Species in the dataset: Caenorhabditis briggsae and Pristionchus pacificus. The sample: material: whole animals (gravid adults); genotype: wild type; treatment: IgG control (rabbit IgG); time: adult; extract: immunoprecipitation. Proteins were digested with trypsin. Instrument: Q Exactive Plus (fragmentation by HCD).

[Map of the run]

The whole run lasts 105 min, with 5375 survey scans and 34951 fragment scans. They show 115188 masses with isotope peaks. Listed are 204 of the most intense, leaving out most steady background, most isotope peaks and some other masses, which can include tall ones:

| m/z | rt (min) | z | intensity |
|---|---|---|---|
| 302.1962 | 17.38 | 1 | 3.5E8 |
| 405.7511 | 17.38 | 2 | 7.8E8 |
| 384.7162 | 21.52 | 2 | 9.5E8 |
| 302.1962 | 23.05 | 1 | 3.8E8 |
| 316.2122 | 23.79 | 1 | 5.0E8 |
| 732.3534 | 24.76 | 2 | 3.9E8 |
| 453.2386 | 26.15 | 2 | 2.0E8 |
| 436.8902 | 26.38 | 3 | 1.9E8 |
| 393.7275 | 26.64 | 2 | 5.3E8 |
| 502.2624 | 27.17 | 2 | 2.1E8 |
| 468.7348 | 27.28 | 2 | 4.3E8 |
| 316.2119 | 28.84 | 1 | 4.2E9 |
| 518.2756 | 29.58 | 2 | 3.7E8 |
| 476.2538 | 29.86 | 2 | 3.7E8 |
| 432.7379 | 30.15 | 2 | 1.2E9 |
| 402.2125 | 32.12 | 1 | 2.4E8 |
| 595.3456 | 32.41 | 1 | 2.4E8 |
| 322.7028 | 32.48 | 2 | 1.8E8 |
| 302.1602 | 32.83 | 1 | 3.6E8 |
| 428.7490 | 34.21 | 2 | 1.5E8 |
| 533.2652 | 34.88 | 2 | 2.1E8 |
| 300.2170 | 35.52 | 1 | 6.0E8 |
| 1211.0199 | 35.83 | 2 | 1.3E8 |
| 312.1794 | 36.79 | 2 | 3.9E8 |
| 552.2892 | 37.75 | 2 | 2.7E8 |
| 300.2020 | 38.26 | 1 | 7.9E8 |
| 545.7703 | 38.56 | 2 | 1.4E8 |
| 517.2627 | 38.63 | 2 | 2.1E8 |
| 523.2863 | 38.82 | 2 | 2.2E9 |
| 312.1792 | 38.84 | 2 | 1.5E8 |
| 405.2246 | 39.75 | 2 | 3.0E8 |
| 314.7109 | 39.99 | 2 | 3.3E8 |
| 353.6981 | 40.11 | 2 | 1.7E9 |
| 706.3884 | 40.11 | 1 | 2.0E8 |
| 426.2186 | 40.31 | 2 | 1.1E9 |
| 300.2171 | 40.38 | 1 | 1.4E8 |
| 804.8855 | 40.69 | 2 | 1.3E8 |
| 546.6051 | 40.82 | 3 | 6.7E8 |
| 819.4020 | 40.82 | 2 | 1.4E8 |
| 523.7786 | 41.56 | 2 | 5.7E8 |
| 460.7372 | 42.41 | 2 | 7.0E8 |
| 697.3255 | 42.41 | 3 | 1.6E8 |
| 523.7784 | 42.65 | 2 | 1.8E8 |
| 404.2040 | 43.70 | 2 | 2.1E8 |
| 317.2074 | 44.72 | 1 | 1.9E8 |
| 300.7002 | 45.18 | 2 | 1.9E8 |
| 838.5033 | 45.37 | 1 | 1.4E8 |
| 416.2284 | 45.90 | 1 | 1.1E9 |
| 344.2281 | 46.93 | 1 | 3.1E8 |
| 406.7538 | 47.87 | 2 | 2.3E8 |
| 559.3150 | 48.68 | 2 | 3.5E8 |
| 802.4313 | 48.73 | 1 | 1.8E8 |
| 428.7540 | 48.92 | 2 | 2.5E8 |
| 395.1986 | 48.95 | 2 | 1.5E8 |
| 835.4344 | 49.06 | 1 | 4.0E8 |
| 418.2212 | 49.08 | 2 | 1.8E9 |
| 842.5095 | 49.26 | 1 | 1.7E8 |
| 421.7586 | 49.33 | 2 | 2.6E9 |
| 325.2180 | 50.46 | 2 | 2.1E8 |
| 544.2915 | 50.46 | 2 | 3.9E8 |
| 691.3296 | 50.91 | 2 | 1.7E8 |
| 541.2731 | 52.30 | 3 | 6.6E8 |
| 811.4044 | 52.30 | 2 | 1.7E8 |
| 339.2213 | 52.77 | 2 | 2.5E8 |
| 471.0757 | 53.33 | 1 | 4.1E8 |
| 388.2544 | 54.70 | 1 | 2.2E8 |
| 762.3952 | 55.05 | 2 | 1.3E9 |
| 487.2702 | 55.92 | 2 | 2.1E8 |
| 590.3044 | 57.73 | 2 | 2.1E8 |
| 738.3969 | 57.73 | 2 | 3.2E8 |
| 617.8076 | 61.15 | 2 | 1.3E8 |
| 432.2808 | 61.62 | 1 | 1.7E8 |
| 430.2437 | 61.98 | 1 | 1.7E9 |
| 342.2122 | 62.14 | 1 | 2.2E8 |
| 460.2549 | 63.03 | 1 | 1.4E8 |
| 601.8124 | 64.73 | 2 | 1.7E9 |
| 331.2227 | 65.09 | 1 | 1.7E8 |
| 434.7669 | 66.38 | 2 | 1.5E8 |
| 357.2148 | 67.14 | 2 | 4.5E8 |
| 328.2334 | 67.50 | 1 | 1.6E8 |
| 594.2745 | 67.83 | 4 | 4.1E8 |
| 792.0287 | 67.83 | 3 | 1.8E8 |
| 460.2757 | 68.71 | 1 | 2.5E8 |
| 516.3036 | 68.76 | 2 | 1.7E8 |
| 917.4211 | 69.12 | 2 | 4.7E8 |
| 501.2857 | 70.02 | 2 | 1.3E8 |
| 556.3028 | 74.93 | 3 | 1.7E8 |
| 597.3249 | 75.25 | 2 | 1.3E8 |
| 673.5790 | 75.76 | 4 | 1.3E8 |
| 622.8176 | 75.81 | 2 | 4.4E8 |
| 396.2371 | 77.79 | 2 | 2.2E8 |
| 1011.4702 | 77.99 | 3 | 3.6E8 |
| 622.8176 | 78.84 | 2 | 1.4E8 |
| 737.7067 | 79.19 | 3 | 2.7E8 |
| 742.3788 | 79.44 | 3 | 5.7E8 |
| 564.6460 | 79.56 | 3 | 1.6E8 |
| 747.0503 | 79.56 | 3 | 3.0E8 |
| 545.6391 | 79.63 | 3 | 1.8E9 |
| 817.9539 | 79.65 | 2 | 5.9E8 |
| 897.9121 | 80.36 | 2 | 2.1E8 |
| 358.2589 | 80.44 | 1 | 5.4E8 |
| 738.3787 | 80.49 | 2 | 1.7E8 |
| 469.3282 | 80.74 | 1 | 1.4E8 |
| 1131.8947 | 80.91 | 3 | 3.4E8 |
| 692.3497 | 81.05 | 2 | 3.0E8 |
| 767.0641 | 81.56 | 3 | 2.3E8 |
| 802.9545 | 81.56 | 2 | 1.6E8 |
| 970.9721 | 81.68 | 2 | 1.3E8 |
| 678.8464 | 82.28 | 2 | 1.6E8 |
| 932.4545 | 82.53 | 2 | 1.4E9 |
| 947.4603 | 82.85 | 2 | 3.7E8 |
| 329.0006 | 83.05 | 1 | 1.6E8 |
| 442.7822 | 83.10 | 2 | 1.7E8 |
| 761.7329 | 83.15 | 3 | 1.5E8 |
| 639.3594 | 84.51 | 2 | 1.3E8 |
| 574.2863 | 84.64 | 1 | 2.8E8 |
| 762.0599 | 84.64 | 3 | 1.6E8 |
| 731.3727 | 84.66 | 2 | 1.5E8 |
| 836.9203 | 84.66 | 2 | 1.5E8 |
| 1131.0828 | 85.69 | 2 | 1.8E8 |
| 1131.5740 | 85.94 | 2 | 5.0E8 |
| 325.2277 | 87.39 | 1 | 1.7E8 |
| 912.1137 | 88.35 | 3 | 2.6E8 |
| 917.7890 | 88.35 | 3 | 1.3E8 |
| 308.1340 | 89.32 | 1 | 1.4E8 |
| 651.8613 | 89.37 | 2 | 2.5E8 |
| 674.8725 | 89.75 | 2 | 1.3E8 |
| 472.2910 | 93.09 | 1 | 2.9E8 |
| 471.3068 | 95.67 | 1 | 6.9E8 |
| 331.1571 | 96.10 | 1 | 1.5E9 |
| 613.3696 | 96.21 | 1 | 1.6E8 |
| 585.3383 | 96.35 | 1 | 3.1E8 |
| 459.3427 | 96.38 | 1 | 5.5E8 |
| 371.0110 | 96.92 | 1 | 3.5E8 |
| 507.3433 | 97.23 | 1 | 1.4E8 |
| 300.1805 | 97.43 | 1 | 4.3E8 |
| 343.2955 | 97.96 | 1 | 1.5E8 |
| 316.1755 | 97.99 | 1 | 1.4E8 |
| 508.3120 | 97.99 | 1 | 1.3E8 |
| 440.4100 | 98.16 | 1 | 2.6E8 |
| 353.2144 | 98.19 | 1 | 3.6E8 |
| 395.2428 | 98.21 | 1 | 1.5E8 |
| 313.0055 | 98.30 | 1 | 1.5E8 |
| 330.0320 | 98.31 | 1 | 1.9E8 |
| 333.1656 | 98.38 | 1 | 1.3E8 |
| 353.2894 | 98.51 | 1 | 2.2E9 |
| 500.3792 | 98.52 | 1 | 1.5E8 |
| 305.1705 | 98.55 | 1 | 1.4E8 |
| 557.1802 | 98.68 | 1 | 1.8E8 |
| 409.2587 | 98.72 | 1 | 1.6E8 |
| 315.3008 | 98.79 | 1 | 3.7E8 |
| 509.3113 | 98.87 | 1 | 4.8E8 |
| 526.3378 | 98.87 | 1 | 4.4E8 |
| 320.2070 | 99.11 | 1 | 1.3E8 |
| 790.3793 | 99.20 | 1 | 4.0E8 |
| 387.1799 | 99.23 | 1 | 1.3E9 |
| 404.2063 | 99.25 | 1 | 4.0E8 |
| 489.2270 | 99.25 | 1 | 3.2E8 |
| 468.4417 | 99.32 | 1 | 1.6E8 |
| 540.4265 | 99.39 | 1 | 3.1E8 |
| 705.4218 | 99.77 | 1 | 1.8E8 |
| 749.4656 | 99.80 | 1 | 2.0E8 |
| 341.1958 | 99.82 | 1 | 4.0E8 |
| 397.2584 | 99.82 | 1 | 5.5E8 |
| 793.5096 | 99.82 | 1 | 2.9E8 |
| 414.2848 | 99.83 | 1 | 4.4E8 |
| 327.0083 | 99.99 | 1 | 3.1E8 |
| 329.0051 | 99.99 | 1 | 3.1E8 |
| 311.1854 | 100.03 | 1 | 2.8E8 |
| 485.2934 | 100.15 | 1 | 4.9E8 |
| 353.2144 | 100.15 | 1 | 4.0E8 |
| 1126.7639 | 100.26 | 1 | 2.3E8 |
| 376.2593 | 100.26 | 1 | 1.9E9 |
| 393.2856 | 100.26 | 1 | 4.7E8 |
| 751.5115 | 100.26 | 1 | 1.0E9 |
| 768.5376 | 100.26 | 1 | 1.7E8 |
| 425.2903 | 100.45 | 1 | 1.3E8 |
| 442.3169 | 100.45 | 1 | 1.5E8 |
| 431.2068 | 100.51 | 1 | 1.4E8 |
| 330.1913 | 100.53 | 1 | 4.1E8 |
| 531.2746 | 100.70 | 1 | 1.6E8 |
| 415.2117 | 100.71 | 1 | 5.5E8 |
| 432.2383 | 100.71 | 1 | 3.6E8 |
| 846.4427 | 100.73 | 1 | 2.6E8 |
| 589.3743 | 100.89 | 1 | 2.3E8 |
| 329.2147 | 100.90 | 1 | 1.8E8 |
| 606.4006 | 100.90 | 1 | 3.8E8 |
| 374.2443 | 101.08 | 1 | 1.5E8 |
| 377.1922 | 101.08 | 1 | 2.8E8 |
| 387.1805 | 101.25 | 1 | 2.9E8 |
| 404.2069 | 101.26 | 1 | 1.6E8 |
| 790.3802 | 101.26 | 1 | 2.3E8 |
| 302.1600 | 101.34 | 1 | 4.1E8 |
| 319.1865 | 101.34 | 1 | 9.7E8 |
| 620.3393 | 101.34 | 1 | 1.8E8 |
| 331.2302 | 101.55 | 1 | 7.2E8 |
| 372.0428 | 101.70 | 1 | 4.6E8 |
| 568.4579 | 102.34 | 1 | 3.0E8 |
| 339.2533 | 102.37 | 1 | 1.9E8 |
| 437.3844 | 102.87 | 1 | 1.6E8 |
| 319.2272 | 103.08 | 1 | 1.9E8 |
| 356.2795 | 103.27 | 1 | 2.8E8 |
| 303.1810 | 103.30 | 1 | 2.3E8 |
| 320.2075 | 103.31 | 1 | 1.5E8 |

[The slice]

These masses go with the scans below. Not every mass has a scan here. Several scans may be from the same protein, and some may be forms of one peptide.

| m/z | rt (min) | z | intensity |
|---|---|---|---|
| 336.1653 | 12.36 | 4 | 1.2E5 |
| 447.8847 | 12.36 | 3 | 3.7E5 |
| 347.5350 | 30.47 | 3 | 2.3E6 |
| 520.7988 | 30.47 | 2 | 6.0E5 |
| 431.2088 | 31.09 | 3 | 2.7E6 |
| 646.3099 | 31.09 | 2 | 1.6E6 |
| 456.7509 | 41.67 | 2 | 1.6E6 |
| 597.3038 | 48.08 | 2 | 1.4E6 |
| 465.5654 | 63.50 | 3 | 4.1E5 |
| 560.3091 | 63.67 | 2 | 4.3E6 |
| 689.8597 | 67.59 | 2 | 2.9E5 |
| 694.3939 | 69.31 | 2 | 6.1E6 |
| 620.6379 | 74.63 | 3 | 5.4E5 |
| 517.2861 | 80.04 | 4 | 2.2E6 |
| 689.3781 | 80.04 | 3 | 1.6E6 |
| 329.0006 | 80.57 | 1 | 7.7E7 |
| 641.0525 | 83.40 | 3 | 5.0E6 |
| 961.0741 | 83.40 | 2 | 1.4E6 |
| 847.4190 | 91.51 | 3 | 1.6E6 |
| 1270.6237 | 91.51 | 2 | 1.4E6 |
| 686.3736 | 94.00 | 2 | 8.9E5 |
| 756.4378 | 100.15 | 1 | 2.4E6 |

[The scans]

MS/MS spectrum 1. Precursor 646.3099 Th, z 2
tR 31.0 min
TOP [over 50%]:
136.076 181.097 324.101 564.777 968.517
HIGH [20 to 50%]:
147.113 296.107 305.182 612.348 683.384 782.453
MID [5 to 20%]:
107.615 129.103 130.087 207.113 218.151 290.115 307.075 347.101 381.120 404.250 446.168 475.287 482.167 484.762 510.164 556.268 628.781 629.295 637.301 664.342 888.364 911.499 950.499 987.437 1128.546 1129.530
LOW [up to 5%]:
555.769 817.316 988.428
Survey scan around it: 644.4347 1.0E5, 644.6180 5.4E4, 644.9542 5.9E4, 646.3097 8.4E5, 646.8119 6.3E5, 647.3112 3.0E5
Ions assigned: y1 (147.11) | y2 (218.15) | y3 (305.18) | y4 (404.25) | y5 (475.29) | y6 (612.35) | y7 (683.38) | y8 (782.45) | y9 (911.50) | y10 (968.52) | y10²⁺ (484.76) | y11 (1128.55) | y11²⁺ (564.78) | b2 (324.10) | b3 (381.12) | b4 (510.16) | b8 (888.36) | b9 (987.44) | y1-H2O (129.10) | y1-NH3 (130.09) | y10-H2O (950.50) | y11-H2O²⁺ (555.77) | y11-NH3²⁺ (556.27) | a2 (296.11) | a4 (482.17) | p-H2O²⁺ (637.30) | int. C(cam)GE (347.10) | int. C(cam)GEV (446.17) | immonium Y (136.08)
Putative peptide: YC(cam)GEVAHAVSAK 0.99
Protein: 60S ribosomal protein L32 (rpl-32, A6YMU9, Pristionchus pacificus)

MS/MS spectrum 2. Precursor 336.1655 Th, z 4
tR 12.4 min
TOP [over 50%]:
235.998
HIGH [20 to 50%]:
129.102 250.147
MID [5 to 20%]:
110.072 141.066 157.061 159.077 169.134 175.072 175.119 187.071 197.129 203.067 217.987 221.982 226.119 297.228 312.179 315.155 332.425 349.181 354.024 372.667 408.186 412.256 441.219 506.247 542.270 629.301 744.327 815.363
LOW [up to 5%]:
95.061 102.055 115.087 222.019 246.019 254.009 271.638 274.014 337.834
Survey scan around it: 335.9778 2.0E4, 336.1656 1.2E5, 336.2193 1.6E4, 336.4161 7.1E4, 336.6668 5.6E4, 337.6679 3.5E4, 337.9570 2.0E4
Ions assigned: y1 (175.12) | y2 (312.18) | y3 (441.22) | y4 (542.27) | y4²⁺ (271.64) | y5 (629.30) | y5²⁺ (315.16) | y6 (744.33) | y6²⁺ (372.67) | y7 (815.36) | y7²⁺ (408.19) | y9²⁺ (506.25) | y9³⁺ (337.83) | b2 (203.07) | a2 (175.07) | immonium E (102.06) | immonium H (110.07)
Putative peptide: SDKPVADSTEHR 0.99
Protein: Small ribosomal subunit protein uS10 (rps-20, A6YNA0, Pristionchus pacificus)

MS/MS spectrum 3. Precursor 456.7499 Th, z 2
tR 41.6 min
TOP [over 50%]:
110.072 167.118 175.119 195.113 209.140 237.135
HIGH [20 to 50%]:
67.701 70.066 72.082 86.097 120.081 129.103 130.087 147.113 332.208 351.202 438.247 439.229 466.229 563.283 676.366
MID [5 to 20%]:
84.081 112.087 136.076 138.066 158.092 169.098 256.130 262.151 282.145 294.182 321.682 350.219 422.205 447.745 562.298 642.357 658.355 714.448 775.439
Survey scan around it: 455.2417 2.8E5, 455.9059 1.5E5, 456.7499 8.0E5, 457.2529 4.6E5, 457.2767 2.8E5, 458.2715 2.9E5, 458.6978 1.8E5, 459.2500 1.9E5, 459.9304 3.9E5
Ions assigned: y1 (147.11) | y2 (294.18) | y3 (351.20) | y4 (466.23) | y5 (563.28) | y5²⁺ (282.15) | y6 (676.37) | y7 (775.44) | b2 (237.14) | b3 (350.22) | b5 (562.30) | y1-H2O (129.10) | y1-NH3 (130.09) | b3-H2O (332.21) | a2 (209.14) | p-H2O²⁺ (447.75) | immonium P (70.07) | immonium V (72.08) | immonium K-NH3 (84.08) | immonium L/I (86.10) | immonium H (110.07) | immonium F (120.08)
Putative peptide: HVLPN(deam)GFK 0.99
Protein: 60S ribosomal protein L32 (rpl-32, A6YMU9, Pristionchus pacificus)

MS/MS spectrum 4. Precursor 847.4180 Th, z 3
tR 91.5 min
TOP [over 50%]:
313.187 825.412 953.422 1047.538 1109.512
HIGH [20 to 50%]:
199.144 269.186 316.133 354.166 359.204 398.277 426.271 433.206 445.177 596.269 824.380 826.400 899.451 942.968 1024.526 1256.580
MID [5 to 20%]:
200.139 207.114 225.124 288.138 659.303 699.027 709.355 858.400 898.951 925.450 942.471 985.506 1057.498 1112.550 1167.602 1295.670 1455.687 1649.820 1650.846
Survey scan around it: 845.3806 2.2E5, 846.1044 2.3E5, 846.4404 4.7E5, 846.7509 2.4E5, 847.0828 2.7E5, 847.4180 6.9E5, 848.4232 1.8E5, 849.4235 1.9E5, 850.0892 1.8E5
Ions assigned: y3 (433.21) | y4 (596.27) | y5 (709.36) | y6 (824.38) | y7 (953.42) | y9 (1109.51) | y10 (1256.58) | y12 (1455.69) | y18²⁺ (1057.50) | b2 (199.14) | b3 (313.19) | b4 (426.27) | b9 (985.51) | a4 (398.28) | int. PFEEGV (659.30)
Putative peptide: VVNIPFEEGVAQFGVEDLYREE picked at isotope +1 0.99
Protein: ATP synthase F(0) complex subunit e, mitochondrial (WBGene00091623, A0A454XXD8, Pristionchus pacificus)

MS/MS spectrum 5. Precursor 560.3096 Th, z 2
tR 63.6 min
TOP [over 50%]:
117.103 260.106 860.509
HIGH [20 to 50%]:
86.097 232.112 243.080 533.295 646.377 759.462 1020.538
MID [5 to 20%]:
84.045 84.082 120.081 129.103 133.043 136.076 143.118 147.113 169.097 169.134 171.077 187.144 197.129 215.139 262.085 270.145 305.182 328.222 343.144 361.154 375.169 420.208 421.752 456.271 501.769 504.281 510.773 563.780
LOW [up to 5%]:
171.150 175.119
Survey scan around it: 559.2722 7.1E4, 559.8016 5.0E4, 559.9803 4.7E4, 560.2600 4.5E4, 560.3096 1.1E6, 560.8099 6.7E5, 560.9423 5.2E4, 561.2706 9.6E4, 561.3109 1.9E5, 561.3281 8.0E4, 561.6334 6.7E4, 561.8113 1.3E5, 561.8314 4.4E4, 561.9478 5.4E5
Ions assigned: y1 (147.11) | y3 (305.18) | y4 (420.21) | y5 (533.30) | y6 (646.38) | y7 (759.46) | y8 (860.51) | y9 (1020.54) | y9²⁺ (510.77) | b2 (260.11) | b3 (361.15) | y1-H2O (129.10) | y8-H2O²⁺ (421.75) | y9-H2O²⁺ (501.77) | b3-H2O (343.14) | a2 (232.11) | int. TL-CO (187.14) | int. TL-H2O (197.13) | int. TL (215.14) | int. C(cam)T (262.09) | int. TLL (328.22) | int. C(cam)TL (375.17) | immonium K-NH3 (84.08) | immonium L/I (86.10) | immonium C(cam) (133.04)
Putative peptide: VC(cam)TLLIDSAK 0.99
Protein: Small ribosomal subunit protein uS10 (rps-20, A6YNA0, Pristionchus pacificus)

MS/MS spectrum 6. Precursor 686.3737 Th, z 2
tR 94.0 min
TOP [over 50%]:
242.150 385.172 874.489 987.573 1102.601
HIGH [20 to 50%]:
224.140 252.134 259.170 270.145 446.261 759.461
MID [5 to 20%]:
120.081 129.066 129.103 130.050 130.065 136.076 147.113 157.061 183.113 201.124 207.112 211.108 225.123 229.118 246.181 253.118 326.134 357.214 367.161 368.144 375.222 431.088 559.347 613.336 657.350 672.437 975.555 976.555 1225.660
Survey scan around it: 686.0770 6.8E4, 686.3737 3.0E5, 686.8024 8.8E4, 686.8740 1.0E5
Ions assigned: none
Putative peptide: unknown

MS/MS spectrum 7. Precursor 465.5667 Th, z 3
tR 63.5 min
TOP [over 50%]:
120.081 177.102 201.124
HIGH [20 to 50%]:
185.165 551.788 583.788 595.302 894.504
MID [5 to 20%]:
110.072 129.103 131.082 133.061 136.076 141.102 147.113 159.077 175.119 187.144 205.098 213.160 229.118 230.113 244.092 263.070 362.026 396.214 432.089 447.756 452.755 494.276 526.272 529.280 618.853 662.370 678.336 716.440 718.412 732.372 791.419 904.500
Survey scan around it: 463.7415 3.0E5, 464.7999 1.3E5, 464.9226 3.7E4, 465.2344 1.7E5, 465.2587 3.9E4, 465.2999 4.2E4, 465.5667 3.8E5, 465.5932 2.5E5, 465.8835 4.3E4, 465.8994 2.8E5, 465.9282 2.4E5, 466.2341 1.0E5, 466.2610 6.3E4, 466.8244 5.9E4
Ions assigned: y1 (175.12) | y5 (678.34) | y6 (791.42) | y6²⁺ (396.21) | y7 (904.50) | y7²⁺ (452.76) | y8²⁺ (526.27) | y9²⁺ (583.79) | b2 (229.12) | y8-CH4SO²⁺ (494.28) | y9-CH4SO²⁺ (551.79) | a2 (201.12)
Putative peptide: DLDM(ox)LLM(ox)NNKR 0.99
Protein: 60S ribosomal protein L32 (rpl-32, A6YMU9, Pristionchus pacificus)

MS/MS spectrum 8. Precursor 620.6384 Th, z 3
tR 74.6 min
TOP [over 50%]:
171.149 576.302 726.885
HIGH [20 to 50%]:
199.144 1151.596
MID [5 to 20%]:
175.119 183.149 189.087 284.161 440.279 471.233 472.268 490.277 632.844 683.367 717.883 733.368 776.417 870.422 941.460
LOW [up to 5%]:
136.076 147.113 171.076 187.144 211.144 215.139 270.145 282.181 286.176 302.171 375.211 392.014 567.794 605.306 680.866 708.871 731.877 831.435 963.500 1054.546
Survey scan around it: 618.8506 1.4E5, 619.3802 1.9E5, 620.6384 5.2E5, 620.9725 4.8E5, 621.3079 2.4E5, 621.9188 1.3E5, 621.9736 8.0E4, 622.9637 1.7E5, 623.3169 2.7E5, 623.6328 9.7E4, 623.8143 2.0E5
Ions assigned: none
Putative peptide: not identified

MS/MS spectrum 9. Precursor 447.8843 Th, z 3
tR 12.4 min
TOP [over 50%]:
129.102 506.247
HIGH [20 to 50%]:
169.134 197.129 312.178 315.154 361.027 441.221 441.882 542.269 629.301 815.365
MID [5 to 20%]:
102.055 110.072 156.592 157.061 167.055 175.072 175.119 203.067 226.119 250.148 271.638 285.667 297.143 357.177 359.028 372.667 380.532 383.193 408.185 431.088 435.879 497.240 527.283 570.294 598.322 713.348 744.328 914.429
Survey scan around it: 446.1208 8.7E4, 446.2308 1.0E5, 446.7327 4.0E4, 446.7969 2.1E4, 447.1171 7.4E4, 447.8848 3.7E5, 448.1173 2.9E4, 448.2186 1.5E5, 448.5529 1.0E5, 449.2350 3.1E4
The same neutral mass as scan 2, in a different charge state and at about the same time. Recurring here: scan 2's y4²⁺, y5, y5²⁺, y6, y6²⁺, y7, y7²⁺ and y9²⁺.
Ions assigned: y1 (175.12) | y2 (312.18) | y2²⁺ (156.59) | y3 (441.22) | y4 (542.27) | y4²⁺ (271.64) | y5 (629.30) | y5²⁺ (315.15) | y6 (744.33) | y6²⁺ (372.67) | y7 (815.37) | y7²⁺ (408.19) | y8 (914.43) | y9²⁺ (506.25) | y10²⁺ (570.29) | y10³⁺ (380.53) | b2 (203.07) | b5 (527.28) | b6 (598.32) | b7 (713.35) | b7²⁺ (357.18) | y9-H2O²⁺ (497.24) | a2 (175.07) | p-H2O³⁺ (441.88) | int. PV-CO (169.13) | int. PV (197.13) | int. PVAD (383.19) | immonium E (102.06) | immonium H (110.07)
Putative peptide: SDKPVADSTEHR 0.99
Protein: Small ribosomal subunit protein uS10 (rps-20, A6YNA0, Pristionchus pacificus)

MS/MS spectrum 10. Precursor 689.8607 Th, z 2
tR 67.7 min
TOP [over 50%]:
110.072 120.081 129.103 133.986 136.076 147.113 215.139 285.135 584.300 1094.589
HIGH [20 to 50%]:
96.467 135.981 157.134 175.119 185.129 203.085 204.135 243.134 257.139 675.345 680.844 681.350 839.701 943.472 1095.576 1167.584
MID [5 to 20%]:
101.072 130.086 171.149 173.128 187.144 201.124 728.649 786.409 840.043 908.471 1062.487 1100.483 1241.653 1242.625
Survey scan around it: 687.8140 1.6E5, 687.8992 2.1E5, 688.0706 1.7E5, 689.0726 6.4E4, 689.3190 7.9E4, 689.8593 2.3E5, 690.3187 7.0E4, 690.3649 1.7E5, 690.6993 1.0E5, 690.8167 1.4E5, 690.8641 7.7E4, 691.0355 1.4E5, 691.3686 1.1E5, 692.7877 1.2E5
Ions assigned: y1 (147.11) | y2 (204.14) | y11 (1094.59) | y12 (1241.65) | b2 (285.14) | y1-H2O (129.10) | y1-NH3 (130.09) | a2 (257.14) | p-NH3²⁺ (681.35) | immonium Q (101.07) | immonium H (110.07) | immonium F (120.08)
Putative peptide: HFSVGQFVTATGK 0.90
Protein: F-box/SPRY domain-containing protein 1 (WBGene00109391, A0A2A6BJ69, Pristionchus pacificus)

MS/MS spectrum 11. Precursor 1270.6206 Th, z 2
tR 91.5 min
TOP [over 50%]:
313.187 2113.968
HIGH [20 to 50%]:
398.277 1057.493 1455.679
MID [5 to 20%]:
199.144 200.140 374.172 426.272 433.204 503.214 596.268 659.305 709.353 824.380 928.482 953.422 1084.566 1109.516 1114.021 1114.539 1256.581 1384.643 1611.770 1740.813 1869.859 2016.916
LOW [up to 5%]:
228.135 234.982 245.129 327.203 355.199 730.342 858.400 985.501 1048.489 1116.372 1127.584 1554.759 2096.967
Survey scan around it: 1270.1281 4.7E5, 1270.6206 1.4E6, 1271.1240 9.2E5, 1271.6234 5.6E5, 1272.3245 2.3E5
Ions assigned: y3 (433.20) | y4 (596.27) | y5 (709.35) | y6 (824.38) | y7 (953.42) | y9 (1109.52) | y10 (1256.58) | y11 (1384.64) | y12 (1455.68) | y13 (1554.76) | y14 (1611.77) | y15 (1740.81) | y16 (1869.86) | y17 (2016.92) | y18 (2113.97) | y18²⁺ (1057.49) | b2 (199.14) | b3 (313.19) | b4 (426.27) | b8 (928.48) | b9 (985.50) | b10 (1084.57) | y18-H2O²⁺ (1048.49) | a4 (398.28) | int. NI-CO (200.14) | int. NI (228.14) | int. PF (245.13) | int. VNI (327.20) | int. PFE (374.17) | int. PFEE (503.21) | int. PFEEGV (659.31)
Putative peptide: VVNIPFEEGVAQFGVEDLYREE picked at isotope +1 0.99
Protein: ATP synthase F(0) complex subunit e, mitochondrial (WBGene00091623, A0A454XXD8, Pristionchus pacificus)

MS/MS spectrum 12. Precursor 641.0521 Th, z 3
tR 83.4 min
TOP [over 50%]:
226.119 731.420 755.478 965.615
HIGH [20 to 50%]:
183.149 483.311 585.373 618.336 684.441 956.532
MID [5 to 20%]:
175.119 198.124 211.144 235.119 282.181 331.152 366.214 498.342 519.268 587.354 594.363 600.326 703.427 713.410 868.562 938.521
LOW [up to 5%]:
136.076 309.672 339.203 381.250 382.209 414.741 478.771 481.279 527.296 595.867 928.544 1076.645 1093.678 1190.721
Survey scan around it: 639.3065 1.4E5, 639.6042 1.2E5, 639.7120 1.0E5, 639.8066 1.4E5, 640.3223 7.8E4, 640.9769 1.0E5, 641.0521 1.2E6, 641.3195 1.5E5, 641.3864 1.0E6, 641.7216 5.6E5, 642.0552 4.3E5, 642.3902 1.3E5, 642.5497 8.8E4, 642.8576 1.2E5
Ions assigned: y1 (175.12) | y4 (498.34) | y5 (585.37) | y6 (684.44) | y7 (755.48) | y8 (868.56) | y9 (965.62) | y9²⁺ (483.31) | y10 (1093.68) | y11 (1190.72) | y11²⁺ (595.87) | b2 (235.12) | b5 (519.27) | b6 (618.34) | b6²⁺ (309.67) | b7 (731.42) | b7²⁺ (366.21) | b8²⁺ (414.74) | b9 (956.53) | b9²⁺ (478.77) | b10²⁺ (527.30) | y10-NH3 (1076.65) | y11-NH3²⁺ (587.35) | b3-H2O (331.15) | b6-H2O (600.33) | b7-H2O (713.41) | b9-H2O (938.52) | a7 (703.43) | int. LP-CO (183.15) | int. PQ-CO (198.12) | int. LP (211.14) | int. PQ (226.12) | int. PIA (282.18) | int. LPQ (339.20) | int. PIAV (381.25) | int. PNAV (382.21) | int. PNAVV (481.28) | int. PNAVVL (594.36)
Putative peptide: HPNAVVLPQPIAVSPLIR 0.99
Protein: ATP synthase F(0) complex subunit e, mitochondrial (WBGene00091623, A0A454XXD8, Pristionchus pacificus)

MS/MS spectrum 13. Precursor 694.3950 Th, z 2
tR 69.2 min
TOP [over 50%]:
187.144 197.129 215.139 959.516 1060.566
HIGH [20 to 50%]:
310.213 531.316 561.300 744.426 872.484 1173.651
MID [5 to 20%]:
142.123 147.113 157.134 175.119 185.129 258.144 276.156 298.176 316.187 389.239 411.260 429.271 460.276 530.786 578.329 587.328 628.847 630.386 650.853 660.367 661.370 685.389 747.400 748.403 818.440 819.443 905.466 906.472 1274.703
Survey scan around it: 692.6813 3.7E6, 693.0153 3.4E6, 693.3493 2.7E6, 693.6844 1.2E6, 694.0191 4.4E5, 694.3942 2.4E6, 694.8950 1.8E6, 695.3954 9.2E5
Ions assigned: y1 (147.11) | y2 (276.16) | y3 (389.24) | y4 (460.28) | y5 (531.32) | y6 (630.39) | y7 (744.43) | y8 (872.48) | y9 (959.52) | y10 (1060.57) | y10²⁺ (530.79) | y11 (1173.65) | y11²⁺ (587.33) | y12 (1274.70) | b2 (215.14) | b4 (429.27) | y2-H2O (258.14) | y12-H2O²⁺ (628.85) | b2-H2O (197.13) | b3-H2O (310.21) | b4-H2O (411.26) | a2 (187.14) | p-H2O²⁺ (685.39) | int. AL-CO (157.13) | int. AL (185.13) | int. TLT-H2O (298.18) | int. TLT (316.19)
Putative peptide: ITLTSQNVAALEK 0.99
Protein: Small ribosomal subunit protein uS10 (rps-20, A6YNA0, Pristionchus pacificus)

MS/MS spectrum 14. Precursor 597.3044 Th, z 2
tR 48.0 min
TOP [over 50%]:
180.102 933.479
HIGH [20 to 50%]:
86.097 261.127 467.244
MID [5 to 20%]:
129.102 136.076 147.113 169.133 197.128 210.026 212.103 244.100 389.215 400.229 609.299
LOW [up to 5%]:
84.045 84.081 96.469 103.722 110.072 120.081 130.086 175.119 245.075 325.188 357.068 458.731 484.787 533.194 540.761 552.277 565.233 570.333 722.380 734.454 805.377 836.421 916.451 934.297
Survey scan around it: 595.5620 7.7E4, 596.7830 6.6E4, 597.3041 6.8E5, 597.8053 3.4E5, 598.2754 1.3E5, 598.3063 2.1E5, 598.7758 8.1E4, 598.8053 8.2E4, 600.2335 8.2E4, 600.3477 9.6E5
Ions assigned: y1 (147.11) | y4 (389.22) | y5 (552.28) | y6 (609.30) | y7 (722.38) | y8 (836.42) | y9 (933.48) | y9²⁺ (467.24) | y10²⁺ (540.76) | b2 (261.13) | y1-H2O (129.10) | y1-NH3 (130.09) | y9-NH3 (916.45) | y9-NH3²⁺ (458.73) | b2-CH4SO (197.13) | int. PN (212.10) | int. PNI (325.19) | immonium K-NH3 (84.08) | immonium L/I (86.10) | immonium Y (136.08)
Putative peptide: LM(ox)PNIGYGNAK 0.99
Protein: 60S ribosomal protein L32 (rpl-32, A6YMU9, Pristionchus pacificus)

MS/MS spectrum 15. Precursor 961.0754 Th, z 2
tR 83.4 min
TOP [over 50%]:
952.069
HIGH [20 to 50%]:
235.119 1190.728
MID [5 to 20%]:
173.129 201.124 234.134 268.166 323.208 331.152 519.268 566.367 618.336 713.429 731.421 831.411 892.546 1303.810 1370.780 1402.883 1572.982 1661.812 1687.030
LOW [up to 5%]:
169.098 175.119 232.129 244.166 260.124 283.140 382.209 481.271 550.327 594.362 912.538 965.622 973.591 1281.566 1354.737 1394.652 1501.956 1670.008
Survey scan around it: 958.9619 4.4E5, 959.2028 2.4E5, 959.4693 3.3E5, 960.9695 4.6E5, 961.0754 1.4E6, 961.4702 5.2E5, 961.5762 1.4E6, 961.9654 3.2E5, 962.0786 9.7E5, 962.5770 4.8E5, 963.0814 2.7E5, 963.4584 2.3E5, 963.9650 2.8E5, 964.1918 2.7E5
Same neutral mass as scan 12, at another charge and at about the same time. Shared peaks include that scan's b2, b5, b6, b7, y1, y9 and y11.
Ions assigned: y1 (175.12) | y9 (965.62) | y11 (1190.73) | y12 (1303.81) | y13 (1402.88) | y14 (1501.96) | y15 (1572.98) | y16 (1687.03) | y17²⁺ (892.55) | b2 (235.12) | b5 (519.27) | b6 (618.34) | b7 (731.42) | y16-NH3 (1670.01) | b3-H2O (331.15) | p-H2O²⁺ (952.07) | int. PNA (283.14) | int. PNAV (382.21) | int. PNAVVL (594.36)
Putative peptide: HPNAVVLPQPIAVSPLIR 0.99
Protein: ATP synthase F(0) complex subunit e, mitochondrial (WBGene00091623, A0A454XXD8, Pristionchus pacificus)

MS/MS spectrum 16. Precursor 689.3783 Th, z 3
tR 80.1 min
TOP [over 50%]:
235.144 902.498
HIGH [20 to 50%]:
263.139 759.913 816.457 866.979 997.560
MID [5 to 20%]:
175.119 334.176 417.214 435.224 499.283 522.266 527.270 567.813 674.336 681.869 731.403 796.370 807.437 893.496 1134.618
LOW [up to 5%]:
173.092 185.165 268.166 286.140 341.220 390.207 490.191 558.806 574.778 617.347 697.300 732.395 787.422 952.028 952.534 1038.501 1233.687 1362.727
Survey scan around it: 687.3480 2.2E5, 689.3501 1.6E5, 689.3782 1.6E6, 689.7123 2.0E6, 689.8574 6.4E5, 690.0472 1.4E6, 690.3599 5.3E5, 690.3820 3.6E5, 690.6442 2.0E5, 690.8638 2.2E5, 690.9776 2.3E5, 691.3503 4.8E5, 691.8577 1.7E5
Ions assigned: y1 (175.12) | y3 (390.21) | y4 (527.27) | y5 (674.34) | y6 (787.42) | y8 (997.56) | y8²⁺ (499.28) | y9 (1134.62) | y9²⁺ (567.81) | y10 (1233.69) | y10²⁺ (617.35) | y11 (1362.73) | y11²⁺ (681.87) | y12²⁺ (731.40) | y13²⁺ (759.91) | y14²⁺ (816.46) | y15²⁺ (866.98) | y16²⁺ (902.50) | y17²⁺ (952.03) | b2 (263.14) | b3 (334.18) | b4 (435.22) | y9-H2O²⁺ (558.81) | y16-H2O²⁺ (893.50) | b4-H2O (417.21) | a2 (235.14) | int. AT (173.09) | int. GVE (286.14) | y17²⁺ 13C (952.53)
Putative peptide: YVATLGVEVHPLLFHTNR 0.99
Protein: GTP-binding nuclear protein (WBGene00276413, A0A4X3P7B0, Pristionchus pacificus)
Probably co-isolated: VLQELVM(ox)DIM(ox)R (2+), giving b3 (341.22) | y5 (697.30) | y6 (796.37) | y8 (1038.50)

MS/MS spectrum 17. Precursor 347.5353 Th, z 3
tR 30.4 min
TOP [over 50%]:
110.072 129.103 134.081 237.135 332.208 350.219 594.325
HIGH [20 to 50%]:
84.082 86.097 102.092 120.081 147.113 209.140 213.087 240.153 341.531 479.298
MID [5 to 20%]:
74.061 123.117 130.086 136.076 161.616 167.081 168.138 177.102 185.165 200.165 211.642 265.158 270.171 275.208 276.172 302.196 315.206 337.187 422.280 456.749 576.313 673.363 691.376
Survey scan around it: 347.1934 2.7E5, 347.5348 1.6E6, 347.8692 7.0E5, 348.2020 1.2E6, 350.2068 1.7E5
Relative to scan 3, the neutral mass is about 128.10 Da heavier. The peaks in common include scan 3's b2, b3 and y1. Moved by the same mass: that scan's y2 to 422.28 (y3 here), y3 to 479.30 (y4 here), y4 to 594.33 (y5 here), y5 to 691.38 (y6 here).
Ions assigned: y1 (147.11) | y1²⁺ (74.06) | y2 (275.21) | y3 (422.28) | y3²⁺ (211.64) | y4 (479.30) | y4²⁺ (240.15) | y5 (594.33) | y6 (691.38) | b2 (237.14) | b3 (350.22) | y1-H2O (129.10) | y1-NH3 (130.09) | b3-H2O (332.21) | a2 (209.14) | p-H2O³⁺ (341.53) | int. PN(deam) (213.09) | int. FK (276.17) | immonium K-NH3 (84.08) | immonium L/I (86.10) | immonium H (110.07) | immonium F (120.08)
Putative peptide: HVLPN(deam)GFKK 0.99
Protein: 60S ribosomal protein L32 (rpl-32, A6YMU9, Pristionchus pacificus)

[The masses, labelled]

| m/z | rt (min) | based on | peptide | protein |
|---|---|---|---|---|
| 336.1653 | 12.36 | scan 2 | SDKPVADSTEHR | rps-20 |
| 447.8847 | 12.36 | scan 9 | SDKPVADSTEHR | rps-20 |
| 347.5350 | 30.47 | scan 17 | HVLPN(deam)GFKK | rpl-32 |
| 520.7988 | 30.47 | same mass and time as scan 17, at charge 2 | HVLPN(deam)GFKK | rpl-32 |
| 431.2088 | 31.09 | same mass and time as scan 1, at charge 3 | YC(cam)GEVAHAVSAK | rpl-32 |
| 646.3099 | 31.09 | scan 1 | YC(cam)GEVAHAVSAK | rpl-32 |
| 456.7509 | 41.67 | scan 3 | HVLPN(deam)GFK | rpl-32 |
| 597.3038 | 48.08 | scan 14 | LM(ox)PNIGYGNAK | rpl-32 |
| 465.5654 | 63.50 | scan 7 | DLDM(ox)LLM(ox)NNKR | rpl-32 |
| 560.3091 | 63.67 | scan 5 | VC(cam)TLLIDSAK | rps-20 |
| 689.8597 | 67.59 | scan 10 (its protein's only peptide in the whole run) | HFSVGQFVTATGK | F-box/SPRY domain-containing protein 1 (A0A2A6BJ69) (rests on one peptide) |
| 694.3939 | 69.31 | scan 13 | ITLTSQNVAALEK | rps-20 |
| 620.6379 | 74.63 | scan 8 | not assigned | - |
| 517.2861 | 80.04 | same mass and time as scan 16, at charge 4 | YVATLGVEVHPLLFHTNR | GTP-binding nuclear protein (A0A4X3P7B0) |
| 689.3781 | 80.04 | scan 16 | YVATLGVEVHPLLFHTNR | GTP-binding nuclear protein (A0A4X3P7B0) |
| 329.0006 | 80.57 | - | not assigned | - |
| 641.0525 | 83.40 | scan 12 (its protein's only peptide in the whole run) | HPNAVVLPQPIAVSPLIR | ATP synthase F(0) complex subunit e, mitochondrial (A0A454XXD8) (rests on one peptide) |
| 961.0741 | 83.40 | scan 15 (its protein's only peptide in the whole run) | HPNAVVLPQPIAVSPLIR | ATP synthase F(0) complex subunit e, mitochondrial (A0A454XXD8) (rests on one peptide) |
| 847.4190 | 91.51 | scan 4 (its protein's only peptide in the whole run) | VVNIPFEEGVAQFGVEDLYREE picked at isotope +1 | ATP synthase F(0) complex subunit e, mitochondrial (A0A454XXD8) (rests on one peptide) |
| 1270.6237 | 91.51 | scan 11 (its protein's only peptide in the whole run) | VVNIPFEEGVAQFGVEDLYREE picked at isotope +1 | ATP synthase F(0) complex subunit e, mitochondrial (A0A454XXD8) (rests on one peptide) |
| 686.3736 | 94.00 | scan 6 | not assigned | - |
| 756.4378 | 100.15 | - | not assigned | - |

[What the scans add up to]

- Scans 1, 3, 7, 14 and 17: 5 peptides of 60S ribosomal protein L32 (rpl-32, A6YMU9, Pristionchus pacificus). These scans cover residues 45-55, 59-67 and 75-97 of its 126 residues.
- Scans 2, 5, 9 and 13: 3 peptides of Small ribosomal subunit protein uS10 (rps-20, A6YNA0, Pristionchus pacificus). These scans cover residues 6-17 and 20-42 of its 117 residues.
- Scans 4, 11, 12 and 15: 2 peptides of ATP synthase F(0) complex subunit e, mitochondrial (WBGene00091623, A0A454XXD8, Pristionchus pacificus). These scans cover residues 6-23 and 84-105 of its 105 residues.